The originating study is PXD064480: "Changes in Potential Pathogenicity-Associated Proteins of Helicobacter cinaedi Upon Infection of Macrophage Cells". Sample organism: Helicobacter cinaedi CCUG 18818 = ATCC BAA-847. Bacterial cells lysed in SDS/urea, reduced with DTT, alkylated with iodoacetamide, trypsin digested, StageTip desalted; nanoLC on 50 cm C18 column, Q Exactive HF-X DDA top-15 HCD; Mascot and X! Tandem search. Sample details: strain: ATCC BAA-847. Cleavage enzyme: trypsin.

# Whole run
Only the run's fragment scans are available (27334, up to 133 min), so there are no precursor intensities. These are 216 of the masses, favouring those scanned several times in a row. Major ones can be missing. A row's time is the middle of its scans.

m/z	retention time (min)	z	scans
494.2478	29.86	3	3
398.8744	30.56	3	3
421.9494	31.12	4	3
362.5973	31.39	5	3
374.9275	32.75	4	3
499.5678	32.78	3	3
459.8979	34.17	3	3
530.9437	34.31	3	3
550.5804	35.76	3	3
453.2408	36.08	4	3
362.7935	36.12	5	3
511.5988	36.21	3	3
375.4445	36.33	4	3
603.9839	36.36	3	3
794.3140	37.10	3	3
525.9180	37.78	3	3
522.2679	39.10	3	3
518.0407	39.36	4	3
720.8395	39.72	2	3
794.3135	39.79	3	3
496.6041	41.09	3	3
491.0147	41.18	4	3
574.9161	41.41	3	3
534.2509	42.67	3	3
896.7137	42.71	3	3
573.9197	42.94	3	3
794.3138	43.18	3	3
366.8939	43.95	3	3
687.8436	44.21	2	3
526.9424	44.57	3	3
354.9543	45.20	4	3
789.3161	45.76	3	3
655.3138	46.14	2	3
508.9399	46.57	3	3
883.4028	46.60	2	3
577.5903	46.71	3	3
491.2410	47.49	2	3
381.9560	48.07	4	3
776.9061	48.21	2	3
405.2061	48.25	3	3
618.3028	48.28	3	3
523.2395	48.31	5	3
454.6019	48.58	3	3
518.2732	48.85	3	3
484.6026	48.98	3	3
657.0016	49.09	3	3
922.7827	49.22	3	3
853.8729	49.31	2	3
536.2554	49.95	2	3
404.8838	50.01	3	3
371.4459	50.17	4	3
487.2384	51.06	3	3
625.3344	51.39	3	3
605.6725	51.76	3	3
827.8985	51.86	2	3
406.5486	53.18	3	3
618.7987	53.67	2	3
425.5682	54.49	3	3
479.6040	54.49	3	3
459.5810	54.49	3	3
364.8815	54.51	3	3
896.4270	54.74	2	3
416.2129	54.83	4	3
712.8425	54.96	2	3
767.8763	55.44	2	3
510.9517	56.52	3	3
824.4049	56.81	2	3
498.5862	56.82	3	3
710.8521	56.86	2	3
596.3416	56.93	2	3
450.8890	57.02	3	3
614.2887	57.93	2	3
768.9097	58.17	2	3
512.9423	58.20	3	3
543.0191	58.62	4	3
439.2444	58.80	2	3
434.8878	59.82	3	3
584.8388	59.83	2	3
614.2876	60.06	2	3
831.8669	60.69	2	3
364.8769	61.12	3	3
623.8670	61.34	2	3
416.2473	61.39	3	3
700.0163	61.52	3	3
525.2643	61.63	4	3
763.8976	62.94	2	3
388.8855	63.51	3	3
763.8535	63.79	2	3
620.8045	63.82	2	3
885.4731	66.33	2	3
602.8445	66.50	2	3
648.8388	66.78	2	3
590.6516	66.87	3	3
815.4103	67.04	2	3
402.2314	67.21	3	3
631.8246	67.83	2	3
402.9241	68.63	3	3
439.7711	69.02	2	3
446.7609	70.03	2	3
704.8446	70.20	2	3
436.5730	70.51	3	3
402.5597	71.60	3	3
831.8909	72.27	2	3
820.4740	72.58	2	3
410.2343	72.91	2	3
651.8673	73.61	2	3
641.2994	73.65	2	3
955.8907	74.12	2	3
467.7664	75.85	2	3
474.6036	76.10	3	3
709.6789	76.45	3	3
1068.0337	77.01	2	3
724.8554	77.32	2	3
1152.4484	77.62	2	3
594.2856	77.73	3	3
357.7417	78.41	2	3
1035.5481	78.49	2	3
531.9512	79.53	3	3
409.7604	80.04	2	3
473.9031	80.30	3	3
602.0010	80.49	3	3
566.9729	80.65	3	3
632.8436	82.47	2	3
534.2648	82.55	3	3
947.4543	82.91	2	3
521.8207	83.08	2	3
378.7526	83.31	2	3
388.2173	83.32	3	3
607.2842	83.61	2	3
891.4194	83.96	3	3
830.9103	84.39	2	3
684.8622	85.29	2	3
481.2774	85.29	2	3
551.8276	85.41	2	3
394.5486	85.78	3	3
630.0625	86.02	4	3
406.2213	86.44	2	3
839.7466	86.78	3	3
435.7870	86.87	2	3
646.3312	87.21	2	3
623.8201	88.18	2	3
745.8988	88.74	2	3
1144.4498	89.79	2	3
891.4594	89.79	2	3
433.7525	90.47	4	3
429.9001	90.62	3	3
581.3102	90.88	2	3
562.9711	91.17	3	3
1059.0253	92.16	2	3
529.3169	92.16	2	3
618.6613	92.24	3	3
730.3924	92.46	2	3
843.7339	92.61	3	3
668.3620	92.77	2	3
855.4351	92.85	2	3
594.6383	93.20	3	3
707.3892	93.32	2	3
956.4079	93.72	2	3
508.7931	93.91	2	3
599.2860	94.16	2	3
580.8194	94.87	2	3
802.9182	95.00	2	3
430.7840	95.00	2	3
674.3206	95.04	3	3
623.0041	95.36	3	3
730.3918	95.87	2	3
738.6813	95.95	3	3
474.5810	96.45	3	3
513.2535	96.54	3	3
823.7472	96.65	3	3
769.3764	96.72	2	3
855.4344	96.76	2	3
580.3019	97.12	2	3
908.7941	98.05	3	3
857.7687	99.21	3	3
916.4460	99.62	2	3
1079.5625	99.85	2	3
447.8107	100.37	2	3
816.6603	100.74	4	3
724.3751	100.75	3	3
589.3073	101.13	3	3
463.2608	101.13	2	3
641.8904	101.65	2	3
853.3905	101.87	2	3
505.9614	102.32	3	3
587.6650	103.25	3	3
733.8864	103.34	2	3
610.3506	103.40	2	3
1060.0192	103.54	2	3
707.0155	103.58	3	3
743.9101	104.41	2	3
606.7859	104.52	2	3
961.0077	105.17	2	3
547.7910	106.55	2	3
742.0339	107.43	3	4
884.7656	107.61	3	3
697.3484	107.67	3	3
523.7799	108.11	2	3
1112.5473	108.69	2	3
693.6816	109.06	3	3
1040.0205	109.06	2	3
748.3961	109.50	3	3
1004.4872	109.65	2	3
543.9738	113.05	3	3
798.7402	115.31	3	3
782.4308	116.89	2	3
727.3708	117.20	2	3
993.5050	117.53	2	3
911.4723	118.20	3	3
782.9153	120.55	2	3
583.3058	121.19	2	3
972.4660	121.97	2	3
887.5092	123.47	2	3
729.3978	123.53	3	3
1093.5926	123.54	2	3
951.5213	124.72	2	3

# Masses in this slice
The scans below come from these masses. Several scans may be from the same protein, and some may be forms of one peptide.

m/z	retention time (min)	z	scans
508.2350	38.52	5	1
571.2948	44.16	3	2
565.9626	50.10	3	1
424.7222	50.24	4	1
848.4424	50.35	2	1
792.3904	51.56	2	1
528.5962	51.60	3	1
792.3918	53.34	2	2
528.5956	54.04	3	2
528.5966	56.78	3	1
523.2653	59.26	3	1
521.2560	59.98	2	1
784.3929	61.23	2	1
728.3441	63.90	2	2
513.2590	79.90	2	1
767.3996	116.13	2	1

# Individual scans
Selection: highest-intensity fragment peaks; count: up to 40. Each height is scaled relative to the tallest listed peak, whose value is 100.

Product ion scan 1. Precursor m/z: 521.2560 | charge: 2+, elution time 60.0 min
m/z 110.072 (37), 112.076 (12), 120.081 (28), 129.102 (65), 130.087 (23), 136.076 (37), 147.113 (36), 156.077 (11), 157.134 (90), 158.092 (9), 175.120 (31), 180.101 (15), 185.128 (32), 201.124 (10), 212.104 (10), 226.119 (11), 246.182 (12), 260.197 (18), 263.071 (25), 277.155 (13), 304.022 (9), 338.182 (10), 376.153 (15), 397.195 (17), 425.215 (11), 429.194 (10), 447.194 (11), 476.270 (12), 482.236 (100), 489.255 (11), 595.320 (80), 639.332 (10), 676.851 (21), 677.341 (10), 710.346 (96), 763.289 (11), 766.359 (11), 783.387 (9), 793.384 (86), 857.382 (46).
Top candidate: ALM(+15.99)DLGSYR
Confidence: near certain, 99%
Fragment annotation: 136.076 Imm-Y; 157.134 a2; 158.092 y1-NH3; 175.120 y1; 185.128 b2; 263.071 int. M(+15.99)D; 338.182 y2; 376.153 int. LM(+15.99)D; 397.195 y7-CH4SO 2+; 425.215 y3; 429.194 y7 2+; 447.194 b4; 482.236 y4; 489.255 prec-CH4SO 2+; 595.320 y5; 710.346 y6; 793.384 y7-CH4SO; 857.382 y7

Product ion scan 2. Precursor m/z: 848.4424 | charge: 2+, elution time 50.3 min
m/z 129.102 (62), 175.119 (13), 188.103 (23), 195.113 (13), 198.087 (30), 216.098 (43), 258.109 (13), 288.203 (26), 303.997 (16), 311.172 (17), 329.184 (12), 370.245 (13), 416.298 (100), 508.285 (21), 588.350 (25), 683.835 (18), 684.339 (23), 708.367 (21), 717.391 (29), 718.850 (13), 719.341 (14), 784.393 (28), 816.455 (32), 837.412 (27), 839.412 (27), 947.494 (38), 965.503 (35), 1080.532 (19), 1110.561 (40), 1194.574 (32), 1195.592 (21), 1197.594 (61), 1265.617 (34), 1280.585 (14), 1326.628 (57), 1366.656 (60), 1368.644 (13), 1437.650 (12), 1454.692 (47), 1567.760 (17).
Top candidate: KIQESYMVEGDLRK
Confidence: near certain, 99%
Fragment annotation: 129.102 y1-H2O; 258.109 int. QE; 370.245 b3; 416.298 y3; 588.350 y5; 717.391 y6; 718.850 y12-H2O 2+; 719.341 y12-NH3 2+; 784.393 y13 2+; 816.455 y7; 947.494 y8; 1110.561 y9; 1197.594 y10; 1280.585 b11; 1326.628 y11; 1437.650 y12-NH3; 1454.692 y12; 1567.760 y13

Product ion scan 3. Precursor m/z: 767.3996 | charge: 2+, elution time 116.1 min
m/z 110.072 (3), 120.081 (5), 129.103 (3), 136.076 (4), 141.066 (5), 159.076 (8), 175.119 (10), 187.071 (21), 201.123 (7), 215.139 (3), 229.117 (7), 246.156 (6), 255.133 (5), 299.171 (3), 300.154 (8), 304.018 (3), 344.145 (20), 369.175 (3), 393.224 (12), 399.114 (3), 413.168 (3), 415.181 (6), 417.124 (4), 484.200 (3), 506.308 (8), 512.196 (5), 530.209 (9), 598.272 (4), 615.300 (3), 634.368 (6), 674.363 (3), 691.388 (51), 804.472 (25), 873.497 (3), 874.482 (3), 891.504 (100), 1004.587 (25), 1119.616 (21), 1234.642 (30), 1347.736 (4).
Top candidate: GEIDDISLGQIFAR
Confidence: near certain, 99%
Fragment annotation: 120.081 Imm-F; 159.076 a2; 175.119 y1; 187.071 b2; 201.123 int. IS; 229.117 int. ID; 246.156 y2; 299.171 int. LGQ; 300.154 b3; 344.145 int. IDD; 393.224 y3; 415.181 b4; 506.308 y4; 512.196 b5-H2O; 530.209 b5; 634.368 y5; 674.363 y12 2+; 691.388 y6; 804.472 y7; 873.497 y8-H2O; 874.482 y8-NH3; 891.504 y8; 1004.587 y9; 1119.616 y10; 1234.642 y11; 1347.736 y12

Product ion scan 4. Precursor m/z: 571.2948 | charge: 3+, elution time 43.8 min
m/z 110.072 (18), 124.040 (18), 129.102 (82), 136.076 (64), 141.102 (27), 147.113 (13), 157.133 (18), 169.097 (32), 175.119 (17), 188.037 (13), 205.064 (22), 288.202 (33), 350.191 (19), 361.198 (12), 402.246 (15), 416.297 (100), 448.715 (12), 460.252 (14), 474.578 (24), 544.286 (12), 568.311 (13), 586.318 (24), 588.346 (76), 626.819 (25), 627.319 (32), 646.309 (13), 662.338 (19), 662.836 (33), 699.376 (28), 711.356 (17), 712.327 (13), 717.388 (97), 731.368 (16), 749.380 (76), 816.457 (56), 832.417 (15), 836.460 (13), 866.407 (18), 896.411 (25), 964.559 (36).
Relative to scan 2, this peptide measures about 15.99 Da heavier. The peaks in common include that scan's y3, y5, y6 and y7.
Top candidate: KIQESYM(+15.99)VEGDLRK
Confidence: near certain, 99%
Fragment annotation: 129.102 y1-H2O; 136.076 Imm-Y; 147.113 y1; 350.191 y6-H2O 2+; 416.297 y3; 448.715 b7 2+; 568.311 b5-H2O; 586.318 b5; 588.346 y5; 699.376 y6-H2O; 717.388 y6; 731.368 b6-H2O; 749.380 b6; 816.457 y7; 832.417 b7-CH4SO; 896.411 b7

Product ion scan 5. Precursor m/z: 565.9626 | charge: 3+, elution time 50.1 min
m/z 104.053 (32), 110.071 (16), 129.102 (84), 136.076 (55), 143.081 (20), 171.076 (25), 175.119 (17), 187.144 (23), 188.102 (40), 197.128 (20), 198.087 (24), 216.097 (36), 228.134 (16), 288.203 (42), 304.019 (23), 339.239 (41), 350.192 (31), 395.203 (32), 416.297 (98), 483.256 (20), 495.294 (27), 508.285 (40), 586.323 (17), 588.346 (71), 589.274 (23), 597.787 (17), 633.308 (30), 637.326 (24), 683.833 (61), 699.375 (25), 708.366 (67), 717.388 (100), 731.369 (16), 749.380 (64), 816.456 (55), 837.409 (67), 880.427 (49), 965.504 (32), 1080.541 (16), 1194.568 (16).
The same neutral mass as scan 2, at another charge and at about the same time. Recurring here: scan 2's y3, y5, y6 and y7.
Top candidate: KIQESYMVEGDLRK
Confidence: very likely, 90%
Fragment annotation: 104.053 Imm-M; 129.102 y1-H2O; 136.076 Imm-Y; 350.192 y6-H2O 2+; 416.297 y3; 586.323 b5; 588.346 y5; 699.375 y6-H2O; 717.388 y6; 731.369 b6-H2O; 749.380 b6; 816.456 y7; 880.427 b7

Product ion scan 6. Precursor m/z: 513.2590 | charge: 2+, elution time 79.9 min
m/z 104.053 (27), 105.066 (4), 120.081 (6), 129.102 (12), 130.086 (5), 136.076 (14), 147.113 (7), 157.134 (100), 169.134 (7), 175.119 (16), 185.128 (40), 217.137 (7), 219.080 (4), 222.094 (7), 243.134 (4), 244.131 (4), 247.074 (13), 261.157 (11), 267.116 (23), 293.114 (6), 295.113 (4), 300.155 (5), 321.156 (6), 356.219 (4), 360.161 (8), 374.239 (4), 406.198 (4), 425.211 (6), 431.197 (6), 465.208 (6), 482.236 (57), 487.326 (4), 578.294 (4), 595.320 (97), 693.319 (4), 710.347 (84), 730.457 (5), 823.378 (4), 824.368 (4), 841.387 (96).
Compared with scan 1, the neutral mass is about 15.99 Da lighter. Recurring here: scan 1's b2, y1, y3, y4, y5 and y6. Shifted by that mass: scan 1's b4 to 431.197, y7 to 841.387.
Top candidate: ALMDLGSYR
Confidence: near certain, 99%
Fragment annotation: 104.053 Imm-M; 136.076 Imm-Y; 157.134 a2; 175.119 y1; 185.128 b2; 219.080 int. MD-CO; 247.074 int. MD; 321.156 y2-NH3; 360.161 int. LMD; 425.211 y3; 431.197 b4; 465.208 y4-NH3; 482.236 y4; 578.294 y5-NH3; 595.320 y5; 693.319 y6-NH3; 710.347 y6; 823.378 y7-H2O; 824.368 y7-NH3; 841.387 y7

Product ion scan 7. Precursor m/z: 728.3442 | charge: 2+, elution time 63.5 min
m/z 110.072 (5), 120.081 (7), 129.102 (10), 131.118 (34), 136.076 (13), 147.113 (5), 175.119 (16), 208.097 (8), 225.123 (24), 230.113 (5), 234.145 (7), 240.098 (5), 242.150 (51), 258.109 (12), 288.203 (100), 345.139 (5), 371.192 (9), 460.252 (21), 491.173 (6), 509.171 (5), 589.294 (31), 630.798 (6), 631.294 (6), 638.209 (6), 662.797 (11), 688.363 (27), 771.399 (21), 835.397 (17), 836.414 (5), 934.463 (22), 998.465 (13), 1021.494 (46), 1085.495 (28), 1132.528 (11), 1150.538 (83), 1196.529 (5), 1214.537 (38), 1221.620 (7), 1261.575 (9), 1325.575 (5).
Top candidate: IQESYM(+15.99)VEGDLR
Confidence: near certain, 99%
Fragment annotation: 136.076 Imm-Y; 175.119 y1; 225.123 b2-NH3; 230.113 int. QE-CO; 240.098 int. QE-H2O; 242.150 b2; 258.109 int. QE; 288.203 y2; 345.139 int. QES; 371.192 b3; 460.252 y4; 589.294 y5; 662.797 y11-H2O 2+; 688.363 y6; 771.399 y7-CH4SO; 835.397 y7; 934.463 y8-CH4SO; 998.465 y8; 1021.494 y9-CH4SO; 1085.495 y9; 1150.538 y10-CH4SO; 1196.529 y10-H2O; 1214.537 y10; 1325.575 y11-NH3

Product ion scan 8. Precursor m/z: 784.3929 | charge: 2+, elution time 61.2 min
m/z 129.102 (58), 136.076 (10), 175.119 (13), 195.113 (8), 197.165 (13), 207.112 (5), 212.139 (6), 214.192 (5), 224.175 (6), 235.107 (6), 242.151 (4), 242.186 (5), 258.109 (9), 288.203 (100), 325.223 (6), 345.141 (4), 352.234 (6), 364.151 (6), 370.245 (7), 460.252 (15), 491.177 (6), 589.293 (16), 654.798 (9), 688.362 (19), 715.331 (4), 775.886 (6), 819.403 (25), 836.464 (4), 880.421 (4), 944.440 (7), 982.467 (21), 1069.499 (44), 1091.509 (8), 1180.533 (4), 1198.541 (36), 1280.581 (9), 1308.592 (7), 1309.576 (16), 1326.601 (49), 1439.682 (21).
Compared with scan 5, the neutral mass is about 128.09 Da lighter. Recurring here: scan 5's b7. Moved by the same mass: scan 5's y3 to 288.203 (y2 here), y5 to 460.252 (y4 here), y6 to 589.293 (y5 here), y7 to 688.362 (y6 here).
Top candidate: KIQESYMVEGDLR
Confidence: near certain, 99%
Fragment annotation: 136.076 Imm-Y; 175.119 y1; 214.192 a2; 224.175 b2-H2O; 242.151 int. IQ; 242.186 b2; 258.109 int. QE; 288.203 y2; 345.141 int. QES; 352.234 b3-H2O; 370.245 b3; 460.252 y4; 589.293 y5; 654.798 y11-H2O 2+; 688.362 y6; 775.886 prec-NH3 2+; 819.403 y7; 880.421 b7; 982.467 y8; 1069.499 y9; 1091.509 b9-NH3; 1180.533 y10-H2O; 1198.541 y10; 1280.581 b11; 1308.592 y11-H2O; 1309.576 y11-NH3; 1326.601 y11; 1439.682 y12

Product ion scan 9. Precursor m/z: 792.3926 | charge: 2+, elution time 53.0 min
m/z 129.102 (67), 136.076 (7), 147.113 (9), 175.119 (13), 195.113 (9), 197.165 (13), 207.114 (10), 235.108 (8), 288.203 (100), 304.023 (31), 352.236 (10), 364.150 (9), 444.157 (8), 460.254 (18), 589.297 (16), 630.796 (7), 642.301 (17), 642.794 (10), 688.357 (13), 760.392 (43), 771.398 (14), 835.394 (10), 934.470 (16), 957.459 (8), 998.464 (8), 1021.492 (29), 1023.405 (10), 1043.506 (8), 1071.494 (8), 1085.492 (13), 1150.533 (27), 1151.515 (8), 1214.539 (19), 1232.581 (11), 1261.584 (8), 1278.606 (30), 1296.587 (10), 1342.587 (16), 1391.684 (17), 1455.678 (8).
Against scan 8, this peptide measures about 16.00 Da heavier. The peaks in common include scan 8's y1, y2, y4, y5 and y6. Moved by the same mass: that scan's b11 to 1296.587, y7 to 835.394, y8 to 998.464, y9 to 1085.492, y10 to 1214.539.
Top candidate: KIQESYM(+15.99)VEGDLR
Confidence: near certain, 99%
Fragment annotation: 136.076 Imm-Y; 175.119 y1; 288.203 y2; 352.236 b3-H2O; 460.254 y4; 589.297 y5; 688.357 y6; 760.392 prec-CH4SO 2+; 771.398 y7-CH4SO; 835.394 y7; 998.464 y8; 1021.492 y9-CH4SO; 1085.492 y9; 1150.533 y10-CH4SO; 1214.539 y10; 1232.581 b11-CH4SO; 1296.587 b11; 1342.587 y11; 1391.684 y12-CH4SO; 1455.678 y12

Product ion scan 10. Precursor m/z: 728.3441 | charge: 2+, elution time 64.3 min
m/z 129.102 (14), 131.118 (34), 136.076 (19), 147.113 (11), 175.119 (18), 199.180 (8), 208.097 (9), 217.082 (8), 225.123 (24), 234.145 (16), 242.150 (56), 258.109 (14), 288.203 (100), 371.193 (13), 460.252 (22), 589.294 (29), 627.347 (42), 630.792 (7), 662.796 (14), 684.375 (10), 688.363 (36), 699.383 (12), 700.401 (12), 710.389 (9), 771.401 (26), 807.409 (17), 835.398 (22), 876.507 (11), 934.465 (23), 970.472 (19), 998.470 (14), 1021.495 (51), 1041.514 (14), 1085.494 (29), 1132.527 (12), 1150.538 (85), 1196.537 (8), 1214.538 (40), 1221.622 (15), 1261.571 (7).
Same precursor as scan 7. Shared peaks include scan 7's y2, y4, y5, y6, y7, y8, y9 and y10.
Top candidate: IQESYM(+15.99)VEGDLR
Confidence: near certain, 99%
Fragment annotation: 136.076 Imm-Y; 175.119 y1; 217.082 int. ES; 225.123 b2-NH3; 242.150 b2; 258.109 int. QE; 288.203 y2; 371.193 b3; 460.252 y4; 589.294 y5; 662.796 y11-H2O 2+; 688.363 y6; 771.401 y7-CH4SO; 835.398 y7; 934.465 y8-CH4SO; 998.470 y8; 1021.495 y9-CH4SO; 1085.494 y9; 1150.538 y10-CH4SO; 1214.538 y10

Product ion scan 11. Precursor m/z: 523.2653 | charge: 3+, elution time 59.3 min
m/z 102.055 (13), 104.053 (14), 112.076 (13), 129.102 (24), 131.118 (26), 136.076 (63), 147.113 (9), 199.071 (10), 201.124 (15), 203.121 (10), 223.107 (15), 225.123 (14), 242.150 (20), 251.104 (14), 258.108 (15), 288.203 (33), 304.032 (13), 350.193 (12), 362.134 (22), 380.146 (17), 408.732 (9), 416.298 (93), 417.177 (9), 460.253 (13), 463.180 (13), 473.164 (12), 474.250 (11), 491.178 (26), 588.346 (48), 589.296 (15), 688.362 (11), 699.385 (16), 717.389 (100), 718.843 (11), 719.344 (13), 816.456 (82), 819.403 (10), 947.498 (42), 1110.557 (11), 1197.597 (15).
Compared with scan 5, this peptide measures about 128.09 Da lighter. The peaks in common include that scan's y3, y5, y6 and y7.
Top candidate: IQESYMVEGDLRK
Confidence: near certain, 99%
Fragment annotation: 102.055 Imm-E; 104.053 Imm-M; 129.102 y1-H2O; 136.076 Imm-Y; 147.113 y1; 223.107 int. SY-CO; 225.123 b2-NH3; 242.150 b2; 251.104 int. SY; 258.108 int. QE; 350.193 y6-H2O 2+; 362.134 int. ESY-H2O; 380.146 int. ESY; 408.732 y7 2+; 416.298 y3; 417.177 int. MVEG; 474.250 y8 2+; 588.346 y5; 699.385 y6-H2O; 717.389 y6; 718.843 y12-H2O 2+; 719.344 y12-NH3 2+; 816.456 y7; 947.498 y8; 1110.557 y9; 1197.597 y10

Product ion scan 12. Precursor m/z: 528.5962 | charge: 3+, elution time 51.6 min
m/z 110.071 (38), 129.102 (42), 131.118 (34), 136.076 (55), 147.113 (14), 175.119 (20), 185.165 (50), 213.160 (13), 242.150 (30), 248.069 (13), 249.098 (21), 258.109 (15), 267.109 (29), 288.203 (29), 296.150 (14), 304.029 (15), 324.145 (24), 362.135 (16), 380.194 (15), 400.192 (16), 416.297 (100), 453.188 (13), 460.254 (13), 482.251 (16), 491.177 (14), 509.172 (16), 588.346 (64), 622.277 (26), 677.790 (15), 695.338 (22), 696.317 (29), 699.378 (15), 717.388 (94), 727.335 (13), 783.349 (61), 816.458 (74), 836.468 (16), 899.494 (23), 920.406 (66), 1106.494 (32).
Against scan 11, this peptide measures about 15.99 Da heavier. The peaks in common include scan 11's b2, y1, y3, y5, y6 and y7. Shifted by that mass, divided by the ion's charge: that scan's y8 2+ to 482.251.
Top candidate: IQESYM(+15.99)VEGDLRK
Confidence: near certain, 99%
Fragment annotation: 129.102 y1-H2O; 136.076 Imm-Y; 147.113 y1; 242.150 b2; 416.297 y3; 482.251 y8 2+; 588.346 y5; 699.378 y6-H2O; 717.388 y6; 727.335 y12-NH3 2+; 816.458 y7; 899.494 y8-CH4SO
Further peaks fit a co-eluting peptide: VLEHWHSGTMTMR [z=3] - 175.119 y1; 213.160 b2; 696.317 y6; 783.349 y7; 920.406 y8; 1106.494 y9

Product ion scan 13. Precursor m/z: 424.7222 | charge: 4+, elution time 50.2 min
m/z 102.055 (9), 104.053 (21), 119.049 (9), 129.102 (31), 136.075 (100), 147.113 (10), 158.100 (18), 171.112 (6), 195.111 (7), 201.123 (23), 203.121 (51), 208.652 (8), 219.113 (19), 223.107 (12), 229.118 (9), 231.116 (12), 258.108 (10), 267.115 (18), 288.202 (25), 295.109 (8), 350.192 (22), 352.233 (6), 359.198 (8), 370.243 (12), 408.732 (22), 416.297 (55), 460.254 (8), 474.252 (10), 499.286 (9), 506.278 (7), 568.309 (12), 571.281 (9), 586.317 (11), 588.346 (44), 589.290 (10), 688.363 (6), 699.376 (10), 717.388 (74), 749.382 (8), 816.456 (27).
The same neutral mass as scan 5, in a different charge state and at about the same time. The peaks in common include scan 5's b5, b6, y3, y5, y6 and y7.
Top candidate: KIQESYMVEGDLRK
Confidence: near certain, 99%
Fragment annotation: 102.055 Imm-E; 104.053 Imm-M; 129.102 y1-H2O; 136.075 Imm-Y; 147.113 y1; 201.123 int. VE-CO; 203.121 int. MV-CO; 208.652 y3 2+; 229.118 int. VE; 231.116 int. MV; 258.108 int. QE; 267.115 int. YM-CO; 295.109 int. YM; 350.192 y6-H2O 2+; 352.233 b3-H2O; 359.198 y6 2+; 370.243 b3; 408.732 y7 2+; 416.297 y3; 474.252 y8 2+; 499.286 b4; 568.309 b5-H2O; 586.317 b5; 588.346 y5; 699.376 y6-H2O; 717.388 y6; 749.382 b6; 816.456 y7

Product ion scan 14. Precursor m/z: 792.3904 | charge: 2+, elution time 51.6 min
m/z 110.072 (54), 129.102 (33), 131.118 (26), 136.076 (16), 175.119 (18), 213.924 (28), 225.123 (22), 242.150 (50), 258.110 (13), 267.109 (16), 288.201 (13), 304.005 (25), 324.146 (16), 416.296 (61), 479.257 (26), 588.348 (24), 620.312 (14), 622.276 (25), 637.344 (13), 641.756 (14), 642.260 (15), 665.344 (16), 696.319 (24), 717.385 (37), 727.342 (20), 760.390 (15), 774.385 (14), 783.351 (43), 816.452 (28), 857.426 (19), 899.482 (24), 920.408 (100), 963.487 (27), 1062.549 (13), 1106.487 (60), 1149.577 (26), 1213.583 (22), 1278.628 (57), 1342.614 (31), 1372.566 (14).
The same neutral mass as scan 12, in a different charge state and at about the same time. Recurring here: that scan's b2, y3, y5, y6 and y7.
Top candidate: IQESYM(+15.99)VEGDLRK
Confidence: near certain, 99%
Fragment annotation: 129.102 y1-H2O; 136.076 Imm-Y; 225.123 b2-NH3; 242.150 b2; 416.296 y3; 588.348 y5; 717.385 y6; 760.390 prec-CH4SO 2+; 816.452 y7; 963.487 y8; 1062.549 y9-CH4SO; 1149.577 y10-CH4SO; 1213.583 y10; 1278.628 y11-CH4SO; 1342.614 y11
Further peaks fit a co-eluting peptide: VLEHWHSGTMTMR [z=2] - 175.119 y1; 479.257 b4; 783.351 y7; 920.408 y8; 1106.487 y9

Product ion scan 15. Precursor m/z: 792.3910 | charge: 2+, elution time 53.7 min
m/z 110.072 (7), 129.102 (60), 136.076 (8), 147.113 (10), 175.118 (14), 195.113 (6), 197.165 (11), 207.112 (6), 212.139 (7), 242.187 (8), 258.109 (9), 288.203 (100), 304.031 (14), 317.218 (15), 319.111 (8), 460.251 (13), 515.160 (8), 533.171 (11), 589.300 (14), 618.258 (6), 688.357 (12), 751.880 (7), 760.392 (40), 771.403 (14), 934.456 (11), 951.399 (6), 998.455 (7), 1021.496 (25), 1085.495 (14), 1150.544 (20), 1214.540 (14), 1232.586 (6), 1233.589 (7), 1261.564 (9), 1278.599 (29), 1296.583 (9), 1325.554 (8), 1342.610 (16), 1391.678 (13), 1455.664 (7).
Same precursor as scan 9. Shared peaks include that scan's y4, y5, y6, y8, y9, y10, y11 and y12.
Top candidate: KIQESYM(+15.99)VEGDLR
Confidence: near certain, 99%
Fragment annotation: 136.076 Imm-Y; 175.118 y1; 242.187 b2; 258.109 int. QE; 288.203 y2; 460.251 y4; 589.300 y5; 688.357 y6; 760.392 prec-CH4SO 2+; 771.403 y7-CH4SO; 998.455 y8; 1021.496 y9-CH4SO; 1085.495 y9; 1150.544 y10-CH4SO; 1214.540 y10; 1232.586 b11-CH4SO; 1233.589 b11-CH4SO isotope; 1278.599 y11-CH4SO; 1296.583 b11; 1325.554 y11-NH3; 1342.610 y11; 1391.678 b12-H2O; 1455.664 y12

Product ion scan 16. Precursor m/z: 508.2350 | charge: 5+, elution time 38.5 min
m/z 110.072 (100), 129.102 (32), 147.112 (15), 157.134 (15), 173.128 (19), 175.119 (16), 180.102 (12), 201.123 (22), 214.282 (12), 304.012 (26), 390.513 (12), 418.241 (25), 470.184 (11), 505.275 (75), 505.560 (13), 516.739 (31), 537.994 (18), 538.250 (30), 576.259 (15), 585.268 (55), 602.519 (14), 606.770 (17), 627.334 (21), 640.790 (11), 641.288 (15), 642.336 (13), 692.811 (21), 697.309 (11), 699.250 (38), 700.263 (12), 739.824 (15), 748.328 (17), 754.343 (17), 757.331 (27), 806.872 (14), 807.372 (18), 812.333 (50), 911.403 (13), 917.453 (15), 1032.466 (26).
Top candidate: unidentified

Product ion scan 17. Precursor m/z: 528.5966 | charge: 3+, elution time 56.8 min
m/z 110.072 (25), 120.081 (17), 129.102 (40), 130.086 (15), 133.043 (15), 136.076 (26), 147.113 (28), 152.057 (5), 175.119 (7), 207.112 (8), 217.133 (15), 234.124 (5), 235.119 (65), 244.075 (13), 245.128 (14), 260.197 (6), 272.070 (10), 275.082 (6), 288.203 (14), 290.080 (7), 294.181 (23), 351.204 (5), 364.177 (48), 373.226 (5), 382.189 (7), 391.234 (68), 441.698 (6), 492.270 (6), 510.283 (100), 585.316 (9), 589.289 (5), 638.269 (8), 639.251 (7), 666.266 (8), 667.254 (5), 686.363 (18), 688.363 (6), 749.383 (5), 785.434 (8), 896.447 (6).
The same neutral mass as scan 15, at another charge, but 3 min later. Recurring here: that scan's y1, y2, y5 and y6.
Top candidate: KIQESYM(+15.99)VEGDLR
Confidence: very likely, 90%
Fragment annotation: 136.076 Imm-Y; 175.119 y1; 288.203 y2; 589.289 y5; 688.363 y6; 749.383 b6

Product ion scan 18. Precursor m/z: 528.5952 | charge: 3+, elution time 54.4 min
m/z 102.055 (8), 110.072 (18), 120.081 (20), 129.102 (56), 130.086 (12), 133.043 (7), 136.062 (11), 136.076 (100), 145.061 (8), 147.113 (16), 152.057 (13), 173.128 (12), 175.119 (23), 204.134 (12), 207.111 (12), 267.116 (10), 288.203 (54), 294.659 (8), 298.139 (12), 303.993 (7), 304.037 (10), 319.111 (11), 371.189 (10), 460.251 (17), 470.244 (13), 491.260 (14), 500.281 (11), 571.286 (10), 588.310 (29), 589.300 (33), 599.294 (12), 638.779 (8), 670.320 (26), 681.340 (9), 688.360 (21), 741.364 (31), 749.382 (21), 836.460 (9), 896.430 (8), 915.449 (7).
The same neutral mass as scan 15, at another charge. The peaks in common include that scan's y1, y2, y4 and y6.
Top candidate: KIQESYM(+15.99)VEGDLR
Confidence: near certain, 99%
Fragment annotation: 102.055 Imm-E; 136.076 Imm-Y; 175.119 y1; 288.203 y2; 460.251 y4; 571.286 y5-H2O; 688.360 y6; 749.382 b6

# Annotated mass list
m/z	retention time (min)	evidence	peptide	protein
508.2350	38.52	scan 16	unlabelled	-
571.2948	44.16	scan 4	KIQESYM(+15.99)VEGDLRK	rpsM
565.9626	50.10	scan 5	KIQESYMVEGDLRK	rpsM
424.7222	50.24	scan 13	KIQESYMVEGDLRK	rpsM
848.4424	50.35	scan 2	KIQESYMVEGDLRK	rpsM
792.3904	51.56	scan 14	IQESYM(+15.99)VEGDLRK	rpsM
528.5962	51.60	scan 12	IQESYM(+15.99)VEGDLRK	rpsM
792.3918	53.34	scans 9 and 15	KIQESYM(+15.99)VEGDLR	rpsM
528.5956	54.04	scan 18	KIQESYM(+15.99)VEGDLR	rpsM
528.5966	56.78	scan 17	KIQESYM(+15.99)VEGDLR	rpsM
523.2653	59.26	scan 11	IQESYMVEGDLRK	rpsM
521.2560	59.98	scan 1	ALM(+15.99)DLGSYR	rpsM
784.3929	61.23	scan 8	KIQESYMVEGDLR	rpsM
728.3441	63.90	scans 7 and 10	IQESYM(+15.99)VEGDLR	rpsM
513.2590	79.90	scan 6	ALMDLGSYR	rpsM
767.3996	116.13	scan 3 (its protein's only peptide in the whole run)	GEIDDISLGQIFAR	magIII (rests on one peptide)

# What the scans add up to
- Scans 1, 2, 4, 5, 6, 7, 8, 9, 10, 11, 12, 13, 14, 15, 17 and 18: 5 peptides of Small ribosomal subunit protein uS13 (rpsM, A0AAI8MLR9). These scans cover residues 59-72 and 80-88 of its 120 residues.